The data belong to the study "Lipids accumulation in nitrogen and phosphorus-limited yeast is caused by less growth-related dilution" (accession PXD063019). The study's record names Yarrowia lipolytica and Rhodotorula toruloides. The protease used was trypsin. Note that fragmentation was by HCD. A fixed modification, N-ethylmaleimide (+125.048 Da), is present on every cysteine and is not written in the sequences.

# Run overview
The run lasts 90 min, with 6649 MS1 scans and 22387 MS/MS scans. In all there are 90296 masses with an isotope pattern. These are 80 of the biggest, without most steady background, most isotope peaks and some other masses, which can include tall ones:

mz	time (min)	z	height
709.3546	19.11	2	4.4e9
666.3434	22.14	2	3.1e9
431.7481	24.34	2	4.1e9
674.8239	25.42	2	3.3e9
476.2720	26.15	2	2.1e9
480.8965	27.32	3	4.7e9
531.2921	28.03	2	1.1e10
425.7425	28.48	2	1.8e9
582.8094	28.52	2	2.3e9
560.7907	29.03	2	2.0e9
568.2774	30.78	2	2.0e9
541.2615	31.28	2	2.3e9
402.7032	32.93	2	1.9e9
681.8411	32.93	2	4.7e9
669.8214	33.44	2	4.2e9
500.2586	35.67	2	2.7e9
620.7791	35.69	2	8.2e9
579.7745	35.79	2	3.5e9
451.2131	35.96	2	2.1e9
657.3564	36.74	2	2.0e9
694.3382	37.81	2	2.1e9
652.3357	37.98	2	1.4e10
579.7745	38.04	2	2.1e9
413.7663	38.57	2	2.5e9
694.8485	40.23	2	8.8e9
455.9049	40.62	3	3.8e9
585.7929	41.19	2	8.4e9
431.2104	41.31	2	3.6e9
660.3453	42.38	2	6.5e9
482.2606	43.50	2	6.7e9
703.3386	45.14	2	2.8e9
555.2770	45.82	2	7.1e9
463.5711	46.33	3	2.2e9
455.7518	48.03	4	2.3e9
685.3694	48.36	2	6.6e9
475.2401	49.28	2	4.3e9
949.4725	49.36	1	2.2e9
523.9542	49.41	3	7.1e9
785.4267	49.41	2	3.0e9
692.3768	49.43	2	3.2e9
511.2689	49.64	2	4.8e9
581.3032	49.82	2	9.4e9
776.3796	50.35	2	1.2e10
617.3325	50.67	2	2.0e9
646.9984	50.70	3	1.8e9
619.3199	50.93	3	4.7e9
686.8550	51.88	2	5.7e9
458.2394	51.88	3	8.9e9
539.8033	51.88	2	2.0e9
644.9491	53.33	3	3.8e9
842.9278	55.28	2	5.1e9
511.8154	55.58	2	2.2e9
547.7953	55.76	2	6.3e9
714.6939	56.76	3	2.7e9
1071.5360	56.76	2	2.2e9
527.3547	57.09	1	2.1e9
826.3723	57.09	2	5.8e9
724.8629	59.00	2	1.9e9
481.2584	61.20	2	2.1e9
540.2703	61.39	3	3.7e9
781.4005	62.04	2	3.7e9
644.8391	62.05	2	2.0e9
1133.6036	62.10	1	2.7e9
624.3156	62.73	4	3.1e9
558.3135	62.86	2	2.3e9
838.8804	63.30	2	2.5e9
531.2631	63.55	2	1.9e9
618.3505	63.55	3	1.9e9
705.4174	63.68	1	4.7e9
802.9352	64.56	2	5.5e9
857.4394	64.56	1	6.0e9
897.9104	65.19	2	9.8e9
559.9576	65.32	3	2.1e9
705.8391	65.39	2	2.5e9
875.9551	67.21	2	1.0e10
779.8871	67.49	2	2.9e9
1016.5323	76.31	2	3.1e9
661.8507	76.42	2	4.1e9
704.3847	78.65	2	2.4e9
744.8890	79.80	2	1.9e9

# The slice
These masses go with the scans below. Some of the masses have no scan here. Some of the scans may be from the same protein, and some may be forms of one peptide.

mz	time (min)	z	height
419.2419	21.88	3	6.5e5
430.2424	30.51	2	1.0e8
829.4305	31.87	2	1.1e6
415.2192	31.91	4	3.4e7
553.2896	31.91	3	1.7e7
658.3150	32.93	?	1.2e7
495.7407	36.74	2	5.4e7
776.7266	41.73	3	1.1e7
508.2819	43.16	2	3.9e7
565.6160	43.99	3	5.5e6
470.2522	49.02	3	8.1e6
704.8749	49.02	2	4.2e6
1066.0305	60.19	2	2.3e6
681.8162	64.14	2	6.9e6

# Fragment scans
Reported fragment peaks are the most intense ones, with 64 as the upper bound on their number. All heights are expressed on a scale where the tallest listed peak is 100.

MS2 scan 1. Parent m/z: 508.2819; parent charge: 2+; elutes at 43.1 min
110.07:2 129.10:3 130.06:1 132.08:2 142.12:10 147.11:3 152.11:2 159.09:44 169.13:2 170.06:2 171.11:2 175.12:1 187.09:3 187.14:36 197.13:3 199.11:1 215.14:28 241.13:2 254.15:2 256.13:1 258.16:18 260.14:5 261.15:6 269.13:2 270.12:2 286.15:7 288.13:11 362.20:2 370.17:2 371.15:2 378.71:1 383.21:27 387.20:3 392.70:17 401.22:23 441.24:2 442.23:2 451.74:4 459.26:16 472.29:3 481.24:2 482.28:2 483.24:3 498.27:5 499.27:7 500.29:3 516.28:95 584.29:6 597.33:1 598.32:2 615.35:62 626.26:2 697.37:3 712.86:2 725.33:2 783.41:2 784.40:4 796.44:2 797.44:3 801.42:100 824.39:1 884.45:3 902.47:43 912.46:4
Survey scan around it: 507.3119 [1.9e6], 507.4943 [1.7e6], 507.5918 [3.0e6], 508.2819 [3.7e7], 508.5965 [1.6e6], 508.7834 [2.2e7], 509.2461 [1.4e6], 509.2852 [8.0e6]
Putative IDs: {"ITWVGPTNK": 0.99}
Ion assignments:
110.07 2 n/a
129.10 3 y1-H2O
130.06 1 n/a
132.08 2 n/a
142.12 10 n/a
147.11 3 y1
152.11 2 n/a
159.09 44 imm W
169.13 2 n/a
170.06 2 n/a
171.11 2 int PT-CO
175.12 1 n/a
187.09 3 n/a
187.14 36 a2
197.13 3 b2-H2O
199.11 1 int PT
215.14 28 b2
241.13 2 n/a
254.15 2 int VGP
256.13 1 int GPT
258.16 18 int WV-CO
260.14 5 int TW-CO
261.15 6 y2
269.13 2 n/a
270.12 2 int TW-H2O
286.15 7 int WV
288.13 11 int TW
362.20 2 y3
370.17 2 int GPTN
371.15 2 n/a
378.71 1 n/a
383.21 27 b3-H2O
387.20 3 int TWV
392.70 17 y7-NH3++
401.22 23 b3
441.24 2 y4-H2O
442.23 2 y4-NH3
451.74 4 y8++
459.26 16 y4
472.29 3 a4
481.24 2 n/a
482.28 2 b4-H2O
483.24 3 n/a
498.27 5 y5-H2O
499.27 7 n/a
500.29 3 b4
516.28 95 y5
584.29 6 n/a
597.33 1 y6-H2O
598.32 2 y6-NH3
615.35 62 y6
626.26 2 n/a
697.37 3 n/a
712.86 2 n/a
725.33 2 n/a
783.41 2 y7-H2O
784.40 4 y7-NH3
796.44 2 n/a
797.44 3 n/a
801.42 100 y7
824.39 1 n/a
884.45 3 y8-H2O
902.47 43 y8
912.46 4 n/a

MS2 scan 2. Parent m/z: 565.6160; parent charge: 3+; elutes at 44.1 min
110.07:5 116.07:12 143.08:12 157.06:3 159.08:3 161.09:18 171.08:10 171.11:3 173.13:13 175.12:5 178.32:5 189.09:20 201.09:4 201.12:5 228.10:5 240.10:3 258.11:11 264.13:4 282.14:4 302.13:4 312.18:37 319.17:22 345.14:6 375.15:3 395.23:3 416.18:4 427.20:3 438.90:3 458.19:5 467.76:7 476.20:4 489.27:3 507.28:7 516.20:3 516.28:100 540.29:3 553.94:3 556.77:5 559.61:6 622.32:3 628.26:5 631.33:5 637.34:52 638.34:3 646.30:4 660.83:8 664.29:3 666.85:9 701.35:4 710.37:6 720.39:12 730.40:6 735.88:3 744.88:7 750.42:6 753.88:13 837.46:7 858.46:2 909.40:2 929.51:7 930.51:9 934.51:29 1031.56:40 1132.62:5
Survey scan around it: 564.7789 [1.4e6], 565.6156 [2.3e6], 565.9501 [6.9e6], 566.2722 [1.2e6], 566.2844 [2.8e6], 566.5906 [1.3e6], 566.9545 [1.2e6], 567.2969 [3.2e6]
Putative IDs: {"STSSAETPPSLPLDHR": 0.99}
Ion assignments:
110.07 5 imm H
116.07 12 n/a
143.08 12 n/a
157.06 3 n/a
159.08 3 int SA
161.09 18 a2
171.08 10 b2-H2O
171.11 3 n/a
173.13 13 int SL-CO
175.12 5 y1
178.32 5 n/a
189.09 20 b2
201.09 4 int AE
201.12 5 int SL
228.10 5 n/a
240.10 3 n/a
258.11 11 b3-H2O
264.13 4 int PPS-H2O
282.14 4 int PPS
302.13 4 int AET
312.18 37 y2
319.17 22 y5++
345.14 6 b4-H2O
375.15 3 int SSAE
395.23 3 int PPSL
416.18 4 b5-H2O
427.20 3 y3
438.90 3 n/a
458.19 5 n/a
467.76 7 y8++
476.20 4 n/a
489.27 3 n/a
507.28 7 y9-H2O++
516.20 3 n/a
516.28 100 y9++
540.29 3 y4
553.94 3 n/a
556.77 5 n/a
559.61 6 prec-H2O+++
622.32 3 y11-H2O++
628.26 5 n/a
631.33 5 y11++
637.34 52 y5
638.34 3 n/a
646.30 4 n/a
660.83 8 n/a
664.29 3 b7
666.85 9 y12++
701.35 4 y13-H2O++
710.37 6 y13++
720.39 12 n/a
730.40 6 n/a
735.88 3 n/a
744.88 7 y14-H2O++
750.42 6 y6
753.88 13 y14++
837.46 7 y7
858.46 2 n/a
909.40 2 n/a
929.51 7 n/a
930.51 9 n/a
934.51 29 y8
1031.56 40 y9
1132.62 5 y10

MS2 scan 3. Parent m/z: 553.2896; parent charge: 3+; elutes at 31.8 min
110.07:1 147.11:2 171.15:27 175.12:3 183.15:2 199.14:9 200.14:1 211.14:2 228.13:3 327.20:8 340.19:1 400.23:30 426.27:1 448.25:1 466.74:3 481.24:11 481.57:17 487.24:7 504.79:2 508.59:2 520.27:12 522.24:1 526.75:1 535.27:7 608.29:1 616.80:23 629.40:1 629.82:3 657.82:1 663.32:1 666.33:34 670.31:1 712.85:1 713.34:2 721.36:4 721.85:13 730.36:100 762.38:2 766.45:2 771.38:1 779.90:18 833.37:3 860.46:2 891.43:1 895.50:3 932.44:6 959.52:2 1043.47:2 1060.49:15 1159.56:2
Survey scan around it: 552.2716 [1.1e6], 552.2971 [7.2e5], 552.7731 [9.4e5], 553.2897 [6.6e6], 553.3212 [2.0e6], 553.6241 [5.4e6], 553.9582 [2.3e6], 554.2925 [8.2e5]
Putative IDs: {"VVQVYHFNRDPQR": 0.99}
Ion assignments:
110.07 1 imm H
147.11 2 n/a
171.15 27 a2
175.12 3 y1
183.15 2 n/a
199.14 9 b2
200.14 1 int VQ-CO
211.14 2 n/a
228.13 3 int VQ
327.20 8 b3
340.19 1 n/a
400.23 30 y3
426.27 1 b4
448.25 1 n/a
466.74 3 y7++
481.24 11 n/a
481.57 17 n/a
487.24 7 y11+++
504.79 2 n/a
508.59 2 n/a
520.27 12 y12+++
522.24 1 n/a
526.75 1 y8-NH3++
535.27 7 y8++
608.29 1 y9-NH3++
616.80 23 y9++
629.40 1 n/a
629.82 3 b10++
657.82 1 y10-NH3++
663.32 1 n/a
666.33 34 y10++
670.31 1 n/a
712.85 1 n/a
713.34 2 n/a
721.36 4 y11-H2O++
721.85 13 y11-NH3++
730.36 100 y11++
762.38 2 n/a
766.45 2 n/a
771.38 1 y12-NH3++
779.90 18 y12++
833.37 3 n/a
860.46 2 n/a
891.43 1 n/a
895.50 3 n/a
932.44 6 n/a
959.52 2 n/a
1043.47 2 n/a
1060.49 15 n/a
1159.56 2 n/a

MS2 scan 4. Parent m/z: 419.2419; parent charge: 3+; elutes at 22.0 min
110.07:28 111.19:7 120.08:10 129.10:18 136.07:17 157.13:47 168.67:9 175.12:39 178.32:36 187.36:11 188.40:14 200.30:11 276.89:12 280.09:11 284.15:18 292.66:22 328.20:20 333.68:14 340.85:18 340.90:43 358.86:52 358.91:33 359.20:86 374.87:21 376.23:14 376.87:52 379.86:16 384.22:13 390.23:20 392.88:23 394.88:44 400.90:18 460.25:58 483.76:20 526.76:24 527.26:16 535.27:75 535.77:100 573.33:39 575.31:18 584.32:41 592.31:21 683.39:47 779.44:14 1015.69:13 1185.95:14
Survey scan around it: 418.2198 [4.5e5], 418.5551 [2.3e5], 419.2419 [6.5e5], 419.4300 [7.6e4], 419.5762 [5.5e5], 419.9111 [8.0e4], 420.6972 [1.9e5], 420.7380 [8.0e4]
Putative IDs: {"KRPSDVLTPSR": 0.99}
Ion assignments:
110.07 28 n/a
111.19 7 n/a
120.08 10 n/a
129.10 18 n/a
136.07 17 n/a
157.13 47 n/a
168.67 9 n/a
175.12 39 y1
178.32 36 n/a
187.36 11 n/a
188.40 14 n/a
200.30 11 n/a
276.89 12 n/a
280.09 11 n/a
284.15 18 b5-NH3++
292.66 22 b5++
328.20 20 n/a
333.68 14 b6-NH3++
340.85 18 n/a
340.90 43 n/a
358.86 52 n/a
358.91 33 n/a
359.20 86 y3
374.87 21 n/a
376.23 14 n/a
376.87 52 n/a
379.86 16 n/a
384.22 13 n/a
390.23 20 b7-NH3++
392.88 23 n/a
394.88 44 n/a
400.90 18 n/a
460.25 58 y4
483.76 20 n/a
526.76 24 n/a
527.26 16 n/a
535.27 75 n/a
535.77 100 n/a
573.33 39 y5
575.31 18 n/a
584.32 41 b5
592.31 21 n/a
683.39 47 b6
779.44 14 b7-NH3
1015.69 13 n/a
1185.95 14 n/a

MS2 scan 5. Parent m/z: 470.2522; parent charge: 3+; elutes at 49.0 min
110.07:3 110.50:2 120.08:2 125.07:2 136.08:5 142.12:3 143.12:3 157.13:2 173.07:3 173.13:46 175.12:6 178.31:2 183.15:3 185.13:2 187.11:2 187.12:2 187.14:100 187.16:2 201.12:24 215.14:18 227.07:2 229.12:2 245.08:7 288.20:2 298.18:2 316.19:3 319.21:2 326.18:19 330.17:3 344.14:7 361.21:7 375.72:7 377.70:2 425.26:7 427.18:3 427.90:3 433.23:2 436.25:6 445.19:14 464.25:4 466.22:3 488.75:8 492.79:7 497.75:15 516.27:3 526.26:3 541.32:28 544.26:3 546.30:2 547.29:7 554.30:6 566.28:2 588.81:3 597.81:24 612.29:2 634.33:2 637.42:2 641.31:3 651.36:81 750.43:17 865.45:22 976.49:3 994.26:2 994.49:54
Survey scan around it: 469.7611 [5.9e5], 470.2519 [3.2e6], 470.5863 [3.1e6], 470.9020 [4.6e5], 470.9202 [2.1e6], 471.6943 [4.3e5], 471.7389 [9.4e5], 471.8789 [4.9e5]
Putative IDs: {"TITVEDVPEHLR": 0.99}
Ion assignments:
110.07 3 imm H
110.50 2 n/a
120.08 2 n/a
125.07 2 n/a
136.08 5 n/a
142.12 3 n/a
143.12 3 n/a
157.13 2 n/a
173.07 3 n/a
173.13 46 int TV-CO
175.12 6 y1
178.31 2 n/a
183.15 3 n/a
185.13 2 n/a
187.11 2 n/a
187.12 2 n/a
187.14 100 a2
187.16 2 n/a
201.12 24 int TV
215.14 18 b2
227.07 2 int ED-H2O
229.12 2 int VE
245.08 7 int ED
288.20 2 y2
298.18 2 b3-H2O
316.19 3 b3
319.21 2 n/a
326.18 19 y5++
330.17 3 int TVE
344.14 7 int VED
361.21 7 n/a
375.72 7 y6++
377.70 2 n/a
425.26 7 y3
427.18 3 n/a
427.90 3 n/a
433.23 2 y7++
436.25 6 n/a
445.19 14 int TVED
464.25 4 prec-H2O+++
466.22 3 n/a
488.75 8 y8-H2O++
492.79 7 n/a
497.75 15 y8++
516.27 3 n/a
526.26 3 n/a
541.32 28 n/a
544.26 3 n/a
546.30 2 n/a
547.29 7 y9++
554.30 6 y4
566.28 2 n/a
588.81 3 y10-H2O++
597.81 24 y10++
612.29 2 n/a
634.33 2 y5-NH3
637.42 2 n/a
641.31 3 b6-H2O
651.36 81 y5
750.43 17 y6
865.45 22 y7
976.49 3 y8-H2O
994.26 2 n/a
994.49 54 y8

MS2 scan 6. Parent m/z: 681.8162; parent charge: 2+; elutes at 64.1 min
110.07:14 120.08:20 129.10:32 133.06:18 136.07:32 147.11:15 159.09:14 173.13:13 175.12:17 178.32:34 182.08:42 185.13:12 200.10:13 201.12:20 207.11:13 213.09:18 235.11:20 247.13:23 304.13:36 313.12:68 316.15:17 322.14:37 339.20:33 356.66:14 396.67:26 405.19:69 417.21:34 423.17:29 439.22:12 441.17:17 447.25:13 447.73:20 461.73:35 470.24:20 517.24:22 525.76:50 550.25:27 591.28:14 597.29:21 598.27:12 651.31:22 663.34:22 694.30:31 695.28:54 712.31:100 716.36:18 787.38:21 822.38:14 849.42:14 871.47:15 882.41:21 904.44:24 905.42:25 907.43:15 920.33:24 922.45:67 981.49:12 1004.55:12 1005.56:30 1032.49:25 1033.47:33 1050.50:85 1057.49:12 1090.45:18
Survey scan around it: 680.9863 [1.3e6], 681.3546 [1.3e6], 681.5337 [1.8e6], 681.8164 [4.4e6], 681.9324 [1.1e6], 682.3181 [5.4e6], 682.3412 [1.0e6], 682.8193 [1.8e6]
Putative IDs: {"QHGFQNPLQMY": 0.99}
Ion assignments:
110.07 14 imm H
120.08 20 imm F
129.10 32 n/a
133.06 18 n/a
136.07 32 imm Y
147.11 15 n/a
159.09 14 n/a
173.13 13 n/a
175.12 17 n/a
178.32 34 n/a
182.08 42 y1
185.13 12 n/a
200.10 13 n/a
201.12 20 n/a
207.11 13 n/a
213.09 18 n/a
235.11 20 n/a
247.13 23 n/a
304.13 36 n/a
313.12 68 y2
316.15 17 n/a
322.14 37 n/a
339.20 33 int PLQ
356.66 14 b6++
396.67 26 b7-NH3++
405.19 69 b7++
417.21 34 n/a
423.17 29 y3-H2O
439.22 12 n/a
441.17 17 y3
447.25 13 n/a
447.73 20 n/a
461.73 35 b8++
470.24 20 int PLQM
517.24 22 b9-NH3++
525.76 50 b9++
550.25 27 n/a
591.28 14 b10++
597.29 21 n/a
598.27 12 b5
651.31 22 y5
663.34 22 n/a
694.30 31 b6-H2O
695.28 54 b6-NH3
712.31 100 b6
716.36 18 n/a
787.38 21 n/a
822.38 14 n/a
849.42 14 n/a
871.47 15 n/a
882.41 21 n/a
904.44 24 b8-H2O
905.42 25 b8-NH3
907.43 15 n/a
920.33 24 n/a
922.45 67 b8
981.49 12 n/a
1004.55 12 n/a
1005.56 30 n/a
1032.49 25 b9-H2O
1033.47 33 b9-NH3
1050.50 85 b9
1057.49 12 n/a
1090.45 18 n/a

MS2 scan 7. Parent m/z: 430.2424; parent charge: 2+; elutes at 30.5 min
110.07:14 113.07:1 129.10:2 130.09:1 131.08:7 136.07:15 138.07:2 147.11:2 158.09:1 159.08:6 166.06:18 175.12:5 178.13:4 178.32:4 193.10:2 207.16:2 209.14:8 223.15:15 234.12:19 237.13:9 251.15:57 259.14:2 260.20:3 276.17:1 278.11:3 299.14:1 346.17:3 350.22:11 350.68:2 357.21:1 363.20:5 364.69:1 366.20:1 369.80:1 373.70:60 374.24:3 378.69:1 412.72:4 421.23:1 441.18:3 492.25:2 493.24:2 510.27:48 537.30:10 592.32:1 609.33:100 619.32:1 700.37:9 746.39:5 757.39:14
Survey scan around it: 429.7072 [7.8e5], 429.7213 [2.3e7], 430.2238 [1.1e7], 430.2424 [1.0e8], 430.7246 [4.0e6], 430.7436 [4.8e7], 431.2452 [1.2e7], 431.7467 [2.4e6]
Putative IDs: {"LHVFSTR": 0.99}
Ion assignments:
110.07 14 imm H
113.07 1 n/a
129.10 2 n/a
130.09 1 n/a
131.08 7 n/a
136.07 15 n/a
138.07 2 n/a
147.11 2 n/a
158.09 1 y1-NH3
159.08 6 n/a
166.06 18 n/a
175.12 5 y1
178.13 4 n/a
178.32 4 n/a
193.10 2 n/a
207.16 2 n/a
209.14 8 int HV-CO
223.15 15 a2
234.12 19 n/a
237.13 9 int HV
251.15 57 b2
259.14 2 y2-NH3
260.20 3 n/a
276.17 1 y2
278.11 3 n/a
299.14 1 n/a
346.17 3 y3-NH3
350.22 11 b3
350.68 2 n/a
357.21 1 n/a
363.20 5 y3
364.69 1 n/a
366.20 1 n/a
369.80 1 n/a
373.70 60 y6++
374.24 3 n/a
378.69 1 n/a
412.72 4 n/a
421.23 1 prec-H2O++
441.18 3 n/a
492.25 2 y4-H2O
493.24 2 y4-NH3
510.27 48 y4
537.30 10 n/a
592.32 1 n/a
609.33 100 y5
619.32 1 n/a
700.37 9 n/a
746.39 5 y6
757.39 14 n/a
Likely co-fragmented peptide: TGYYNLK (2+), giving 147.11 (y1); 159.08 (b2); 260.20 (y2); 374.24 (y3); 537.30 (y4); 700.37 (y5); 757.39 (y6)

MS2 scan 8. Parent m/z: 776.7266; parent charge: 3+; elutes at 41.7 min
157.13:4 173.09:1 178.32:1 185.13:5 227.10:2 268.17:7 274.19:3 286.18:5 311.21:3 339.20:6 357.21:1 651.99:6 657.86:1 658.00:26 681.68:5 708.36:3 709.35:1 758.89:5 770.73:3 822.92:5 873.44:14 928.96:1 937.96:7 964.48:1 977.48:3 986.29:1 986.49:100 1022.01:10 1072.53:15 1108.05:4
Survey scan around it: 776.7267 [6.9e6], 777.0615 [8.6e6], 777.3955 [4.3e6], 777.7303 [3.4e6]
Putative IDs: {"LATAPETQTTTAVEEERPEVR": 0.99}
Ion assignments:
157.13 4 a2
173.09 1 int AT
178.32 1 n/a
185.13 5 b2
227.10 2 int PE
268.17 7 b3-H2O
274.19 3 y2
286.18 5 b3
311.21 3 n/a
339.20 6 b4-H2O
357.21 1 b4
651.99 6 n/a
657.86 1 n/a
658.00 26 n/a
681.68 5 y18+++
708.36 3 y12++
709.35 1 n/a
758.89 5 y13++
770.73 3 prec-H2O+++
822.92 5 y14++
873.44 14 y15++
928.96 1 y16-H2O++
937.96 7 y16++
964.48 1 n/a
977.48 3 y17-H2O++
986.29 1 n/a
986.49 100 y17++
1022.01 10 y18++
1072.53 15 y19++
1108.05 4 y20++

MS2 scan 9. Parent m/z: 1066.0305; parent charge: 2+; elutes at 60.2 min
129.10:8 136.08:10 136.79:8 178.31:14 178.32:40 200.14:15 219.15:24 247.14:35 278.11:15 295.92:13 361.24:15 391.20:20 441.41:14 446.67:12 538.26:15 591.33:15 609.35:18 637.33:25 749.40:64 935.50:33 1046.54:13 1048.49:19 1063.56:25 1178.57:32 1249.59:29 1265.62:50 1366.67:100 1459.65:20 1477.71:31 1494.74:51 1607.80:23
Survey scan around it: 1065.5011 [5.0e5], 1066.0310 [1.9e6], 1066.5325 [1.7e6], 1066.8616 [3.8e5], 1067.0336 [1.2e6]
Putative IDs: {"VFYNLQTSDQSVGTTELTK": 0.99}
Ion assignments:
129.10 8 y1-H2O
136.08 10 imm Y
136.79 8 n/a
178.31 14 n/a
178.32 40 n/a
200.14 15 n/a
219.15 24 a2
247.14 35 b2
278.11 15 int YN
295.92 13 n/a
361.24 15 y3
391.20 20 int YNL
441.41 14 n/a
446.67 12 n/a
538.26 15 int FYNL
591.33 15 y5
609.35 18 n/a
637.33 25 b5
749.40 64 y7
935.50 33 y9
1046.54 13 y10-NH3
1048.49 19 n/a
1063.56 25 y10
1178.57 32 y11
1249.59 29 n/a
1265.62 50 y12
1366.67 100 y13
1459.65 20 n/a
1477.71 31 y14-NH3
1494.74 51 y14
1607.80 23 y15

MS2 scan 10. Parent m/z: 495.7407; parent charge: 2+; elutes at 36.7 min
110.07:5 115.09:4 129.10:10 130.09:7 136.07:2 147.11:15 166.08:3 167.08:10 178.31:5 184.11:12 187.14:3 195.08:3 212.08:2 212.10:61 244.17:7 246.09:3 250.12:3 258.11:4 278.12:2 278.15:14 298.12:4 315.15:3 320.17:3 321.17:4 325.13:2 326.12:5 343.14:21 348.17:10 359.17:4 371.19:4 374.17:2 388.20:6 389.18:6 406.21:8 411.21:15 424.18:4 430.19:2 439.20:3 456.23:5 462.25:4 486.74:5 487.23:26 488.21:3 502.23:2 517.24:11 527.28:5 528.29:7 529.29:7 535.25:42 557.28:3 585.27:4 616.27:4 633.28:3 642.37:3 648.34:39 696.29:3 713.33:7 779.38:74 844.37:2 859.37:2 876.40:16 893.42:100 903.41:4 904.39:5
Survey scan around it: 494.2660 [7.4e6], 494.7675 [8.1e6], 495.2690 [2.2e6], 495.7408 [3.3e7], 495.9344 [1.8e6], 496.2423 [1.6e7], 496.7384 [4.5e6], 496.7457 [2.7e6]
Putative IDs: {"PNMIEQMK": 0.99}
Ion assignments:
110.07 5 n/a
115.09 4 n/a
129.10 10 y1-H2O
130.09 7 y1-NH3
136.07 2 n/a
147.11 15 y1
166.08 3 n/a
167.08 10 n/a
178.31 5 n/a
184.11 12 a2
187.14 3 n/a
195.08 3 b2-NH3
212.08 2 n/a
212.10 61 b2
244.17 7 n/a
246.09 3 int NM
250.12 3 n/a
258.11 4 int EQ
278.12 2 n/a
278.15 14 y2
298.12 4 n/a
315.15 3 a3
320.17 3 n/a
321.17 4 n/a
325.13 2 b3-H2O
326.12 5 b3-NH3
343.14 21 b3
348.17 10 n/a
359.17 4 int NMI
371.19 4 int IEQ
374.17 2 int MIE
388.20 6 y3-H2O
389.18 6 y3-NH3
406.21 8 y3
411.21 15 n/a
424.18 4 n/a
430.19 2 n/a
439.20 3 b4-NH3
456.23 5 n/a
462.25 4 n/a
486.74 5 n/a
487.23 26 prec-NH3++
488.21 3 int NMIE
502.23 2 int MIEQ
517.24 11 y4-H2O
527.28 5 n/a
528.29 7 n/a
529.29 7 n/a
535.25 42 y4
557.28 3 n/a
585.27 4 b5
616.27 4 n/a
633.28 3 n/a
642.37 3 n/a
648.34 39 y5
696.29 3 b6-NH3
713.33 7 b6
779.38 74 y6
844.37 2 b7
859.37 2 n/a
876.40 16 y7-NH3
893.42 100 y7
903.41 4 n/a
904.39 5 n/a

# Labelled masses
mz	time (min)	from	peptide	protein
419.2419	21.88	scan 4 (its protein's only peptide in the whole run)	KRPSDVLTPSR	Helicase SWR1 (A0A2T0A5L7) (rests on one peptide)
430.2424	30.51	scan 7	LHVFSTR	BY PROTMAP: gi|472587901|gb|EMS25397.1| 37S ribosomal protein [Rhodosporidium toruloides NP11] gi|647401595|emb|CDR47950.1| RHTO0S15e04082g1_1 [Rhodosporidium toruloides] (A0A0K3CEH6)
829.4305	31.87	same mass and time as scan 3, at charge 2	VVQVYHFNRDPQR	ubiquitinyl hydrolase 1 (A0A2T0A6B4)
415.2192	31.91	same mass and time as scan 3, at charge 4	VVQVYHFNRDPQR	ubiquitinyl hydrolase 1 (A0A2T0A6B4)
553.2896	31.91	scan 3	VVQVYHFNRDPQR	ubiquitinyl hydrolase 1 (A0A2T0A6B4)
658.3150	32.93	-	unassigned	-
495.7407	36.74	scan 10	PNMIEQMK	ubiquitinyl hydrolase 1 (A0A2T0A6B4)
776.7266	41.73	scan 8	LATAPETQTTTAVEEERPEVR	BY PROTMAP: gi|472587901|gb|EMS25397.1| 37S ribosomal protein [Rhodosporidium toruloides NP11] gi|647401595|emb|CDR47950.1| RHTO0S15e04082g1_1 [Rhodosporidium toruloides] (A0A0K3CEH6)
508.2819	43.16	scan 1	ITWVGPTNK	ubiquitinyl hydrolase 1 (A0A2T0A6B4)
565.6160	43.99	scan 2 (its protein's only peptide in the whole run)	STSSAETPPSLPLDHR	BY PROTMAP: gi|342321586|gb|EGU13519.1| Scramblase family protein [Rhodotorula glutinis ATCC 204091] (A0A0K3CHM0) (rests on one peptide)
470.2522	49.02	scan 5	TITVEDVPEHLR	ubiquitinyl hydrolase 1 (A0A2T0A6B4)
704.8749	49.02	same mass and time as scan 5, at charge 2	TITVEDVPEHLR	ubiquitinyl hydrolase 1 (A0A2T0A6B4)
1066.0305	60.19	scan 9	VFYNLQTSDQSVGTTELTK	ubiquitinyl hydrolase 1 (A0A2T0A6B4)
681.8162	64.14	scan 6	QHGFQNPLQMY	ubiquitinyl hydrolase 1 (A0A2T0A6B4)

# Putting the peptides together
- Scans 1, 3, 5, 6, 9 and 10: 6 peptides of ubiquitinyl hydrolase 1 (AAT19DRAFT_15125, A0A2T0A6B4). These scans cover residues 292-310, 585-596, 802-809, 847-857, 968-976 and 1064-1076 of its 1166 residues.
- Scans 7 and 8: 2 peptides of BY PROTMAP: gi|472587901|gb|EMS25397.1| 37S ribosomal protein [Rhodosporidium toruloides NP11] gi|647401595|emb|CDR47950.1| RHTO0S15e04082g1_1 [Rhodosporidium toruloides] (FGENESH: predicted gene_7.370, A0A0K3CEH6). These scans cover residues 28-48 and 109-115 of its 257 residues.